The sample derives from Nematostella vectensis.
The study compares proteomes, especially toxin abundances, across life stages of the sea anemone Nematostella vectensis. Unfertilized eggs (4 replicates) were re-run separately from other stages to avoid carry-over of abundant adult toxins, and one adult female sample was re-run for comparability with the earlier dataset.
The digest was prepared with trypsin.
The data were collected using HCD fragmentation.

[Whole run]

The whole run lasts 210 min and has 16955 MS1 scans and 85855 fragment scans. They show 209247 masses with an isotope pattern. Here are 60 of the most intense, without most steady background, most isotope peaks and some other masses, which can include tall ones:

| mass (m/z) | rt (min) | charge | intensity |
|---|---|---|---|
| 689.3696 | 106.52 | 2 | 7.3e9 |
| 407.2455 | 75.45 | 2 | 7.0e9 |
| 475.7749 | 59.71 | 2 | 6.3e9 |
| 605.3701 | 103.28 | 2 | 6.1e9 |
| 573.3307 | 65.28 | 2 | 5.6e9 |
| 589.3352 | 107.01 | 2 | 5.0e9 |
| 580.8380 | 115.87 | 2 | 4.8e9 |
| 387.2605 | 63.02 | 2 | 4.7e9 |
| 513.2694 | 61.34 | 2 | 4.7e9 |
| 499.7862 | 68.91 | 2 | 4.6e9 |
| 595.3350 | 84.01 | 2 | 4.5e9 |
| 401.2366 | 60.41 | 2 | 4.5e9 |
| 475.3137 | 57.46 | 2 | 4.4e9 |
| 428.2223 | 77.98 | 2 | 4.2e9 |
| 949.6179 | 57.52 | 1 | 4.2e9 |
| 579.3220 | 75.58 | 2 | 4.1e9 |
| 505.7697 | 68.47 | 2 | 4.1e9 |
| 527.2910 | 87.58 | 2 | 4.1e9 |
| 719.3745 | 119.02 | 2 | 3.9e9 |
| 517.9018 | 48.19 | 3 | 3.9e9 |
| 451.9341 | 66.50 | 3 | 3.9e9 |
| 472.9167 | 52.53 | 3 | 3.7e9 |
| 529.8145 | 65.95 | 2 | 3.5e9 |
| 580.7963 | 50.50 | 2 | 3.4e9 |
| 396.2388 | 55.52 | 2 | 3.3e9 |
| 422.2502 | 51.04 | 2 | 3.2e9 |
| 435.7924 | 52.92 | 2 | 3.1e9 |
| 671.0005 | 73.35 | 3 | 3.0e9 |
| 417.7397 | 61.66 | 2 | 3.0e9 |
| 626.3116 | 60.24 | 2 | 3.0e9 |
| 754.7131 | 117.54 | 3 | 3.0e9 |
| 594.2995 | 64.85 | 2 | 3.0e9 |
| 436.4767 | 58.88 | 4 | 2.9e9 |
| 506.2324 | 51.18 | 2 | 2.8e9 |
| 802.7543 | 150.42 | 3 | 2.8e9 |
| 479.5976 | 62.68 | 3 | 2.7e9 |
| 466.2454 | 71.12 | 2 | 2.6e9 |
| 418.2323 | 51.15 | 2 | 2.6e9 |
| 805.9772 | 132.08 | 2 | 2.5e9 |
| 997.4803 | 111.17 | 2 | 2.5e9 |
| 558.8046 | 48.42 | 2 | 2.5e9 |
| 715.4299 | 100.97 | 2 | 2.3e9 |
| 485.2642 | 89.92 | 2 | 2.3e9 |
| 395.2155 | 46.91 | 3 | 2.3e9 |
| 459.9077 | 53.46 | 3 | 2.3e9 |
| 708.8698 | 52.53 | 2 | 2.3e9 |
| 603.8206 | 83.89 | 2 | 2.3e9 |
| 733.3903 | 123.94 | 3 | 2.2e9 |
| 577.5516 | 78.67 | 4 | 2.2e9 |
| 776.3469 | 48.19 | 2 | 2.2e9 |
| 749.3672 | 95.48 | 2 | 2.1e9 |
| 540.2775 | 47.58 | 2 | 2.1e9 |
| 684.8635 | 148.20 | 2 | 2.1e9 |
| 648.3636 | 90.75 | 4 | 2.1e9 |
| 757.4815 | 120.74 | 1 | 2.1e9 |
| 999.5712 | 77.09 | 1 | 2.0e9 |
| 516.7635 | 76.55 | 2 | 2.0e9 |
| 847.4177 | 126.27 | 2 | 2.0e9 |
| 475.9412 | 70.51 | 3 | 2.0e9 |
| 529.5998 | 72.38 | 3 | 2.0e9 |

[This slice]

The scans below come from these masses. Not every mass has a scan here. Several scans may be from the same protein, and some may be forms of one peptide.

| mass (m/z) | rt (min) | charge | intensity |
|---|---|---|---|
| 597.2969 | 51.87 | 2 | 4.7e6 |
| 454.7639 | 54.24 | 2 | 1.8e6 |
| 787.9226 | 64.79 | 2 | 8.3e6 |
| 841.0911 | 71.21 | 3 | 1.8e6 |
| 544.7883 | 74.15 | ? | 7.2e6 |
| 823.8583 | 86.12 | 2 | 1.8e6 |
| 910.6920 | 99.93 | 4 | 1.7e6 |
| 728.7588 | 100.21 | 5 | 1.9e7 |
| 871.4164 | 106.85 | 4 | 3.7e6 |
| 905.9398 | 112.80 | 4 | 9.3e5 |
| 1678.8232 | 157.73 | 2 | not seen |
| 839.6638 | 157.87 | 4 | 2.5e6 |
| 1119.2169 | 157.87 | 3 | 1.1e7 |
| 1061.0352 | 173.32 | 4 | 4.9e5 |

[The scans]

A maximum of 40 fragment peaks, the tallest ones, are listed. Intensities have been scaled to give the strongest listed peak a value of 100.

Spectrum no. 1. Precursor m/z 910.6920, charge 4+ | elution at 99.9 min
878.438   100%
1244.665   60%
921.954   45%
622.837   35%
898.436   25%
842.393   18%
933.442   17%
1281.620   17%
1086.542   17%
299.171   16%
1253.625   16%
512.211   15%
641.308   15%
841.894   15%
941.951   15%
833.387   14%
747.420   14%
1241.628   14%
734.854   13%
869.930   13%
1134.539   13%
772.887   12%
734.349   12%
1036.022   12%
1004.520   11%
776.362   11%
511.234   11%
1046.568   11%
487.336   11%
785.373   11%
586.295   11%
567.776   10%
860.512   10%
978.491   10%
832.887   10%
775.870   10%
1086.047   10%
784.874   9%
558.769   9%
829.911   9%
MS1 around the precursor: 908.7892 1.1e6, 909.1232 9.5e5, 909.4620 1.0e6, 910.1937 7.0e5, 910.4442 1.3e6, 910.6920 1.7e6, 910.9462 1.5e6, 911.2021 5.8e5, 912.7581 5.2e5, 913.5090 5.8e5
Match: FNGGGHLNHSIFWTNLSPNGGGEPTGELMEAIKR isolated at M+2
Confidence: strong
Protein: Superoxide dismutase (NEMVEDRAFT_v1g236349, A7RHP7)
Assignments: y_4 487.336, b_10^2+ 511.234, int PNGGGE 512.211, b_11-H2O^2+ 558.769, b_11^2+ 567.776, y_11^2+ 622.837, b_12^2+ 641.308, b_13^2+ 734.349, b_13^2+ 13C 734.854, y_6 747.420, y_15^2+ 772.887, b_14-H2O^2+ 775.870, b_14-NH3^2+ 776.362, b_14^2+ 784.874, b_14^2+ 13C 785.373, y_16^2+ 829.911, b_15-H2O^2+ 832.887, b_15-NH3^2+ 833.387, b_15^2+ 841.894, b_15^2+ 13C 842.393, y_17-NH3^2+ 869.930, y_17^2+ 878.438, b_16^2+ 898.436, y_18^2+ 921.954, b_17-NH3^2+ 933.442, b_17^2+ 941.951, y_19^2+ 978.491, y_9 1046.568, y_21^2+ 1086.047, y_21^2+ 13C 1086.542, b_11 1134.539, y_11 1244.665, a_12 1253.625, b_12 1281.620

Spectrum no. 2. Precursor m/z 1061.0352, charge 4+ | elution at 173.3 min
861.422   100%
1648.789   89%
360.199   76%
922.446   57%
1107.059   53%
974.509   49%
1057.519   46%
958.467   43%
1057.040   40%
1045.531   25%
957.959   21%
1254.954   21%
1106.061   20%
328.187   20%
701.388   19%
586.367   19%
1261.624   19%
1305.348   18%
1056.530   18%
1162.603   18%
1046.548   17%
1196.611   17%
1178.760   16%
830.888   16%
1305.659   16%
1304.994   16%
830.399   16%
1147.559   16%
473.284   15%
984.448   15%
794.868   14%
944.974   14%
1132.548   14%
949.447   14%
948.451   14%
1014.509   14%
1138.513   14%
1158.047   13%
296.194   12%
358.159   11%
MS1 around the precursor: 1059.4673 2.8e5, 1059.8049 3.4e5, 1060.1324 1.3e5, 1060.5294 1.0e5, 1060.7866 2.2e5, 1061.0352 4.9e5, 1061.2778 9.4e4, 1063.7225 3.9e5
Match: DIVESC[Carbamidomethyl]VLDNWKEALAALVTYAKPEEFTALC[Carbamidomethyl]DLLGQR isolated at M+3
Confidence: strong
Protein: Protein transport protein Sec31A (NEMVEDRAFT_v1g100359, A7S107)
Assignments: b_3 328.187, y_3 360.199, y_4 473.284, y_5 586.367, y_6 701.388, b_13^2+ 794.868, b_14^2+ 830.399, y_7 861.422, b_16^2+ 922.446, b_17-NH3^2+ 949.447, b_17^2+ 957.959, b_17^2+ 13C 958.467, y_8 974.509, b_18^2+ 1014.509, y_18^2+ 1056.530, y_18^2+ 13C 1057.040, y_19^2+ 1106.061, y_20^2+ 1162.603, y_14 1648.789

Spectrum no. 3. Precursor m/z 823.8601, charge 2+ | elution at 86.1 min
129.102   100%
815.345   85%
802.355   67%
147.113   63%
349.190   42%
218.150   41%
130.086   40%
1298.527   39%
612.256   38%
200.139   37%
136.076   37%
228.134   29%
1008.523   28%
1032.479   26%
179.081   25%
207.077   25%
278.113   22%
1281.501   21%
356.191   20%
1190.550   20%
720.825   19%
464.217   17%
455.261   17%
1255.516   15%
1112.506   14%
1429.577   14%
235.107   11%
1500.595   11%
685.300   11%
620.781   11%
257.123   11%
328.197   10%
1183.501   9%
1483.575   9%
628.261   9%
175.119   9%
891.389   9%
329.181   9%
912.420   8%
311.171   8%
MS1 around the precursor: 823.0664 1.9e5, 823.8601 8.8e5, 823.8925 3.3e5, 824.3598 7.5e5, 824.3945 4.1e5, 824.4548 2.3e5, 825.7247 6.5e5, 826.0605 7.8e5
Match: [Carbamyl]-YAEQAERYEDMAK
Confidence: strong
Protein: 14-3-3 domain-containing protein (NEMVEDRAFT_v1g184113, A7S0E0)
Assignments: y_1-H2O 129.102, y_1-NH3 130.086, immonium Y 136.076, y_1 147.113, a_1 179.081, y_2-H2O 200.139, b_1 207.077, y_2 218.150, b_2 278.113, y_3 349.190, y_4 464.217, y_10^2+ 620.781, y_11^2+ 685.300, y_12^2+ 720.825, parent-NH3^2+ 815.345, b_7 891.389, y_7 912.420, y_9 1112.506, b_9 1183.501, b_10-NH3 1281.501, b_10 1298.527, b_11 1429.577, b_12-NH3 1483.575, b_12 1500.595

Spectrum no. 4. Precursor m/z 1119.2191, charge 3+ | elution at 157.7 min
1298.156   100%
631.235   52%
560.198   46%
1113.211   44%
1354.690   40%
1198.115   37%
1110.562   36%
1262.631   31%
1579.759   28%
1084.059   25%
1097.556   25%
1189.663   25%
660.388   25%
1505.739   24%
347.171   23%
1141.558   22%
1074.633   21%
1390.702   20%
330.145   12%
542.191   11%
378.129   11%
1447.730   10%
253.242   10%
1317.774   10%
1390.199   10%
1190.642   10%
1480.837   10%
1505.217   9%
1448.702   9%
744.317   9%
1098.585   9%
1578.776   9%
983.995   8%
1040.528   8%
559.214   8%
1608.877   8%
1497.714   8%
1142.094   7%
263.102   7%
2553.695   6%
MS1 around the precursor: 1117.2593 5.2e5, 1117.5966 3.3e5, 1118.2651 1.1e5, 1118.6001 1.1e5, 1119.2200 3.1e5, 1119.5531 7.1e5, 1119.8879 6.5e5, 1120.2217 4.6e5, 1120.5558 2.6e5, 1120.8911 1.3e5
Match: KAFDDAIAELDSLNEDQYKDSTLIMQLLR
Confidence: strong
Protein: 14-3-3 domain-containing protein (NEMVEDRAFT_v1g184113, A7S0E0)
Assignments: int FD 263.102, int FDD 378.129, y_5 660.388, y_16^2+ 983.995, y_17^2+ 1040.528, y_9 1074.633, y_18^2+ 1084.059, parent-H2O^3+ 1113.211, y_19^2+ 1141.558, y_10 1189.663, y_20^2+ 1198.115, y_21^2+ 1262.631, y_22^2+ 1298.156, y_11 1317.774, y_23^2+ 1354.690, y_24^2+ 1390.199, y_24^2+ 13C 1390.702, y_25^2+ 1447.730, y_12 1480.837, y_26^2+ 1505.217, y_27^2+ 1578.776, y_13 1608.877

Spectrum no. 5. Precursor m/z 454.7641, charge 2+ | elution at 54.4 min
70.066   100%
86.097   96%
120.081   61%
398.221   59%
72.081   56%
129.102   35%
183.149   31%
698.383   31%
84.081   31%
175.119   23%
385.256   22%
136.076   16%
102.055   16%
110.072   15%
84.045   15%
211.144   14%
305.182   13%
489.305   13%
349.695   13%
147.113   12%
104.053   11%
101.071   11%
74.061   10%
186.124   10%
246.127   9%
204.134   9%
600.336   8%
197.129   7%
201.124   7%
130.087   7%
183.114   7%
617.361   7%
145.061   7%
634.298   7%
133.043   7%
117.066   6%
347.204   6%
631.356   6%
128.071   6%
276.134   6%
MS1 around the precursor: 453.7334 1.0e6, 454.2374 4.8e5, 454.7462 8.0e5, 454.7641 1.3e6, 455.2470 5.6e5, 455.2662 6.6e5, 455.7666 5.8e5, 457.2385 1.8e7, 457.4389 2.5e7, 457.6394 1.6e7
Match: LPPTDPIR
Confidence: weak
Protein: 14-3-3 domain-containing protein (NEMVEDRAFT_v1g184113, A7S0E0), if the peptide is right
Assignments: immonium P 70.066, immonium T 74.061, immonium L/I 86.097, y_1 175.119, a_2 183.149, b_2 211.144, y_6^2+ 349.695, y_3 385.256, y_7^2+ 398.221, y_6 698.383

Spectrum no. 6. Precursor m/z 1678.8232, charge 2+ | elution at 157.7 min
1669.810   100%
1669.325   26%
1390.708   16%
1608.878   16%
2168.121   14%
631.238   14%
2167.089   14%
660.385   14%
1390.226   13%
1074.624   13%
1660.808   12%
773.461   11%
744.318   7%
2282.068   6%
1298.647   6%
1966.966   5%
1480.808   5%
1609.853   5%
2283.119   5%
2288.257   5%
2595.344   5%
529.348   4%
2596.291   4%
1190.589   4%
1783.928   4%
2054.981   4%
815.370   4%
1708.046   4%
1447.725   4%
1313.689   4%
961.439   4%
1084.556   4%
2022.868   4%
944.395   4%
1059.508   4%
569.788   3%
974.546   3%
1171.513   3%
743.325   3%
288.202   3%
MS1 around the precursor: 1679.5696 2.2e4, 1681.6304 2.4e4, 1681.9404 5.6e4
Match: KAFDDAIAELDSLN[Deamidated]EDQYKDSTLIMQLLR
Confidence: weak
Also possible: KAFDDAIAELDSLNEDQ[Deamidated]YKDSTLIMQLLR, very weak
Protein: 14-3-3 domain-containing protein (NEMVEDRAFT_v1g184113, A7S0E0), if the peptide is right
Assignments, assuming the first: y_2 288.202, y_4 529.348, y_5 660.385, y_6 773.461, y_9 1074.624, y_18^2+ 1084.556, y_22^2+ 1298.647, y_24^2+ 1390.708, y_12 1480.808, y_13 1608.878, parent-H2O^2+ 1669.810, b_18-NH3 2022.868, y_18 2168.121, y_19 2283.119, y_22 2596.291

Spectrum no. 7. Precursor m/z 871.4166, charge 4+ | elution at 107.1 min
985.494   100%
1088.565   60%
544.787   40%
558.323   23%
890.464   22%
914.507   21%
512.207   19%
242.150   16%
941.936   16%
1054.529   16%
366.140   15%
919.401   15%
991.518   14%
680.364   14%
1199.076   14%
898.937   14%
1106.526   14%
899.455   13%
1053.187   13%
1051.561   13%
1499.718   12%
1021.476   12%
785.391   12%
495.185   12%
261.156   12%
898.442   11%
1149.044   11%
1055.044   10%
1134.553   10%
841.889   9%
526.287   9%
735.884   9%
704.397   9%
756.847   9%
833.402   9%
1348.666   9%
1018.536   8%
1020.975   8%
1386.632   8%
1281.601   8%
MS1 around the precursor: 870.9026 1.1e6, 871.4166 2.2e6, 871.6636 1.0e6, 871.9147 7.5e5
Match: FNGGGHLNHSIFWTNLSPN[Deamidated]GGGEPTGELMEAIK
Confidence: moderate
Also possible: FNGGGHLNHSIFWTNLSPNGGGEPTGELMEAIK isolated at M+1, very weak
Protein: Superoxide dismutase (NEMVEDRAFT_v1g236349, A7RHP7)
Assignments, assuming the first: y_10^2+ 544.787, y_6 704.397, b_15^2+ 841.889, y_8 890.464, b_16^2+ 898.442, b_16^2+ 13C 898.937, b_17^2+ 941.936, y_9 991.518, b_10 1021.476, y_10 1088.565, b_11 1134.553, b_12 1281.601

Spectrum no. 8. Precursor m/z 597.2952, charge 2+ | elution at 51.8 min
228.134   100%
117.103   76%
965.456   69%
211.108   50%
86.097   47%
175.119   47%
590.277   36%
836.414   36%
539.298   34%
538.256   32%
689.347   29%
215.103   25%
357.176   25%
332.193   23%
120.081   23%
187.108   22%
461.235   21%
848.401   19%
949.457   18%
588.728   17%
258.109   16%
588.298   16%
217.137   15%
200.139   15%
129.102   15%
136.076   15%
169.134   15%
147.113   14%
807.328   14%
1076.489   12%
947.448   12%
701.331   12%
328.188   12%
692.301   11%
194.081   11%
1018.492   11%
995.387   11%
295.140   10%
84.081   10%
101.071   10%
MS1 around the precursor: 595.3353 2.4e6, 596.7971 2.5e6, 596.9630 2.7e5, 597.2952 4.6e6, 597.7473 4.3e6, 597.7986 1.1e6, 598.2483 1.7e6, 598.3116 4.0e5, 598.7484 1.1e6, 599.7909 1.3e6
Match: VQEFVEENAK isolated at M+1
Confidence: strong
Assignments: immonium K-NH3 84.081, immonium Q 101.071, immonium F 120.081, y_1-H2O 129.102, y_1 147.113, a_2 200.139, b_2-NH3 211.108, b_2 228.134, int QE 258.109, y_3 332.193, b_3 357.176, y_4 461.235, y_9-H2O^2+ 538.256, y_5 590.277, y_6 689.347, y_7 836.414, y_8-H2O 947.448, y_8 965.456, y_9-NH3 1076.489

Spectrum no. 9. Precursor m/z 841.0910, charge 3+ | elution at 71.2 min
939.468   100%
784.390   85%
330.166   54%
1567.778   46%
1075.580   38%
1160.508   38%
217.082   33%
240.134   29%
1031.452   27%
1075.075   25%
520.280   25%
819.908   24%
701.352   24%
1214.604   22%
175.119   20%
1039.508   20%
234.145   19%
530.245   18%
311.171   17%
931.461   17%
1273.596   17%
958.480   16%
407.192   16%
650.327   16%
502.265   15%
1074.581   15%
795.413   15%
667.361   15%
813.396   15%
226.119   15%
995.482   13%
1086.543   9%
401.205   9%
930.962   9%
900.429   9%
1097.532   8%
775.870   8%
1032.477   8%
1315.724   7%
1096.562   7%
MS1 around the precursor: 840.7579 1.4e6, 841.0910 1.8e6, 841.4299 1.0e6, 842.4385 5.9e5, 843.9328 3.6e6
Match: TDILAEPAAAPQQQQYQGGLQHR isolated at M+1
Confidence: very strong
Protein: Protein transport protein Sec31A (NEMVEDRAFT_v1g100359, A7S107)
Assignments: y_1 175.119, b_2 217.082, int PQ 226.119, int PAA 240.134, int PAAA 311.171, b_3 330.166, y_6-NH3 650.327, y_6 667.361, y_13-NH3^2+ 775.870, y_13^2+ 784.390, y_7 795.413, y_14^2+ 819.908, y_17-NH3^2+ 930.962, y_17-NH3^2+ 13C 931.461, y_17^2+ 939.468, y_8 958.480, y_18-NH3^2+ 995.482, y_19^2+ 1039.508, y_9 1086.543, y_10 1214.604, y_13 1567.778

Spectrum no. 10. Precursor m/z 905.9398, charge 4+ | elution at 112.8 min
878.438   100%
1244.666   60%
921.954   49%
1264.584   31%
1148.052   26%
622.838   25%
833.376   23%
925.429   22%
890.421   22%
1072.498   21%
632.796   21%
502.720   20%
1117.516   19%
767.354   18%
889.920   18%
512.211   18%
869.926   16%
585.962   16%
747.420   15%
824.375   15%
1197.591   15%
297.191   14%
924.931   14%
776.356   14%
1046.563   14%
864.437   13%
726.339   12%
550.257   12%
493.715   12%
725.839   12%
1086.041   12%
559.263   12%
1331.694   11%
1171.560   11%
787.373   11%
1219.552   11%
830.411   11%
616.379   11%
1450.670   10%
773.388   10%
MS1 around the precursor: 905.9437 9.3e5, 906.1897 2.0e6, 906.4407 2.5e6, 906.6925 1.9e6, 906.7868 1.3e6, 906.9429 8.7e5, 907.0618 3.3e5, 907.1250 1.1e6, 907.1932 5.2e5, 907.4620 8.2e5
Match: FN[Ammonia-loss]GGGHLNHSIFWTNLSPNGGGEPTGELMEAIKR
Confidence: very weak
Also possible: FNGGGHLN[Ammonia-loss]HSIFWTNLSPNGGGEPTGELMEAIKR, very weak
Protein: Superoxide dismutase (NEMVEDRAFT_v1g236349, A7RHP7), if the peptide is right
Assignments, assuming the first: b_10-H2O^2+ 493.715, b_10^2+ 502.720, int PNGGGE 512.211, b_11-H2O^2+ 550.257, b_11^2+ 559.263, y_17^3+ 585.962, y_5 616.379, y_11^2+ 622.838, b_12^2+ 632.796, b_13^2+ 725.839, b_13^2+ 13C 726.339, y_6 747.420, b_14-H2O^2+ 767.354, b_14^2+ 776.356, b_15-H2O^2+ 824.375, b_15^2+ 833.376, y_17-NH3^2+ 869.926, y_17^2+ 878.438, b_16^2+ 889.920, b_16^2+ 13C 890.421, y_18^2+ 921.954, b_17-NH3^2+ 924.931, b_17-NH3^2+ 13C 925.429, y_9 1046.563, y_21^2+ 1086.041, b_11 1117.516, y_11 1244.666, b_12 1264.584, b_13 1450.670

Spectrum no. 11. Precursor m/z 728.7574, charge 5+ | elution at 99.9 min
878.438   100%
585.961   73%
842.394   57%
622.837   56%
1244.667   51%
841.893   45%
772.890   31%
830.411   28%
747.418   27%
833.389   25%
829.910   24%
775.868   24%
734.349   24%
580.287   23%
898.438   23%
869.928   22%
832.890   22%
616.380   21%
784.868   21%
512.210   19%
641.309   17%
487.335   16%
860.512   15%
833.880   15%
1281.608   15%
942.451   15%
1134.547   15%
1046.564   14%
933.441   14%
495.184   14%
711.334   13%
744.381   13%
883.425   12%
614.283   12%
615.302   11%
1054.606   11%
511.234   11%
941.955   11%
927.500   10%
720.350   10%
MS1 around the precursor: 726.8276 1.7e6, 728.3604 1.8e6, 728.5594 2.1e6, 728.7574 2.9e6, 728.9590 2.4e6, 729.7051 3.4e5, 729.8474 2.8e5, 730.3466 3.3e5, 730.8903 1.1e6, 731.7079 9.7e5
Match: FNGGGHLNHSIFWTNLSPNGGGEPTGELMEAIKR isolated at M+2
Confidence: strong
Protein: Superoxide dismutase (NEMVEDRAFT_v1g236349, A7RHP7)
Assignments: y_4 487.335, b_10^2+ 511.234, int PNGGGE 512.210, y_17^3+ 585.961, y_5 616.380, y_11^2+ 622.837, b_12^2+ 641.309, b_13^2+ 734.349, y_14^2+ 744.381, y_6 747.418, y_15^2+ 772.890, b_14-H2O^2+ 775.868, b_14^2+ 784.868, y_16^2+ 829.910, y_16^2+ 13C 830.411, b_15-H2O^2+ 832.890, b_15-NH3^2+ 833.389, b_15^2+ 841.893, b_15^2+ 13C 842.394, y_17-NH3^2+ 869.928, y_17^2+ 878.438, b_16^2+ 898.438, b_17-NH3^2+ 933.441, b_17^2+ 941.955, b_17^2+ 13C 942.451, y_9 1046.564, b_11 1134.547, y_11 1244.667, b_12 1281.608

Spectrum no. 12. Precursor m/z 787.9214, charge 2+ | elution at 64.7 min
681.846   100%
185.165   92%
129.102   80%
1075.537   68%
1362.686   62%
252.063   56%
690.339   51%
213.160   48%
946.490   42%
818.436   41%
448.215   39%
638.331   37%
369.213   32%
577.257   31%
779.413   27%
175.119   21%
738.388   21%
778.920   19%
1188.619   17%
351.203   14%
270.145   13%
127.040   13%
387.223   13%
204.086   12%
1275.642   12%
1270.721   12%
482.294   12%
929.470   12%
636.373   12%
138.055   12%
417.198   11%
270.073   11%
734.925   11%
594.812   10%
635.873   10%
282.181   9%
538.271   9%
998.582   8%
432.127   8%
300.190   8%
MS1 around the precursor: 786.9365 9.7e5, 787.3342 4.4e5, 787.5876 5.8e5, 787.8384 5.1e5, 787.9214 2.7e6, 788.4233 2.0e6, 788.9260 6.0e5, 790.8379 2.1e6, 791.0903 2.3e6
Match: VISSIEQKLEGSER
Confidence: very strong
Protein: 14-3-3 domain-containing protein (NEMVEDRAFT_v1g184113, A7S0E0)
Assignments: y_1 175.119, a_2 185.165, b_2 213.160, b_3-H2O 282.181, b_3 300.190, b_4-H2O 369.213, b_4 387.223, int SSIE 417.198, y_4 448.215, b_5-H2O 482.294, y_9^2+ 538.271, y_5 577.257, y_10^2+ 594.812, y_11^2+ 638.331, y_12^2+ 681.846, y_6 690.339, y_13^2+ 738.388, parent-H2O^2+ 778.920, parent-NH3^2+ 779.413, y_7 818.436, y_8-NH3 929.470, y_8 946.490, b_9 998.582, y_9 1075.537, y_10 1188.619, y_11 1275.642, y_12 1362.686

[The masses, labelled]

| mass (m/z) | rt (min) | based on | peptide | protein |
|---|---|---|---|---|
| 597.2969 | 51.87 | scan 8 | VQEFVEENAK isolated at M+1 | - |
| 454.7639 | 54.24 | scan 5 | LPPTDPIR (uncertain) | 14-3-3 domain-containing protein (A7S0E0), if the peptide is right |
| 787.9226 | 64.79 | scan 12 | VISSIEQKLEGSER | 14-3-3 domain-containing protein (A7S0E0) |
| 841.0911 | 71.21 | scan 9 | TDILAEPAAAPQQQQYQGGLQHR isolated at M+1 | Protein transport protein Sec31A (A7S107) |
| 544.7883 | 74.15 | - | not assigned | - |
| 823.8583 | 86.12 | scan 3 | [Carbamyl]-YAEQAERYEDMAK | 14-3-3 domain-containing protein (A7S0E0) |
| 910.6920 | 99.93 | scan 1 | FNGGGHLNHSIFWTNLSPNGGGEPTGELMEAIKR isolated at M+2 | Superoxide dismutase (A7RHP7) |
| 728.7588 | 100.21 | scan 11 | FNGGGHLNHSIFWTNLSPNGGGEPTGELMEAIKR isolated at M+2 | Superoxide dismutase (A7RHP7) |
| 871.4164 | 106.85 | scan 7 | FNGGGHLNHSIFWTNLSPN[Deamidated]GGGEPTGELMEAIK (uncertain) | Superoxide dismutase (A7RHP7) |
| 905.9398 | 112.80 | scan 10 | FN[Ammonia-loss]GGGHLNHSIFWTNLSPNGGGEPTGELMEAIKR (only a guess) | Superoxide dismutase (A7RHP7), if the peptide is right |
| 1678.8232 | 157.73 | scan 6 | KAFDDAIAELDSLN[Deamidated]EDQYKDSTLIMQLLR (only a guess) | 14-3-3 domain-containing protein (A7S0E0), if the peptide is right |
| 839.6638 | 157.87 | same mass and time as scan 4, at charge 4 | KAFDDAIAELDSLNEDQYKDSTLIMQLLR | 14-3-3 domain-containing protein (A7S0E0) |
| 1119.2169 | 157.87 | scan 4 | KAFDDAIAELDSLNEDQYKDSTLIMQLLR | 14-3-3 domain-containing protein (A7S0E0) |
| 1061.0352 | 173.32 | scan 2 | DIVESC[Carbamidomethyl]VLDNWKEALAALVTYAKPEEFTALC[Carbamidomethyl]DLLGQR isolated at M+3 | Protein transport protein Sec31A (A7S107) |

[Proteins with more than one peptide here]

- Scans 1, 7 and 11: 2 peptides of Superoxide dismutase (NEMVEDRAFT_v1g236349, A7RHP7). These scans cover residues 89-122 of its 221 residues. Scan 10 may belong here too.
- Scans 2 and 9: 2 peptides of Protein transport protein Sec31A (NEMVEDRAFT_v1g100359, A7S107). These scans cover residues 640-676 and 810-832 of its 1219 residues.
- Scans 3, 4 and 12: 3 peptides of 14-3-3 domain-containing protein (NEMVEDRAFT_v1g184113, A7S0E0). These scans cover residues 13-25, 62-75 and 197-225 of its 242 residues. Scans 5 and 6 may belong here too.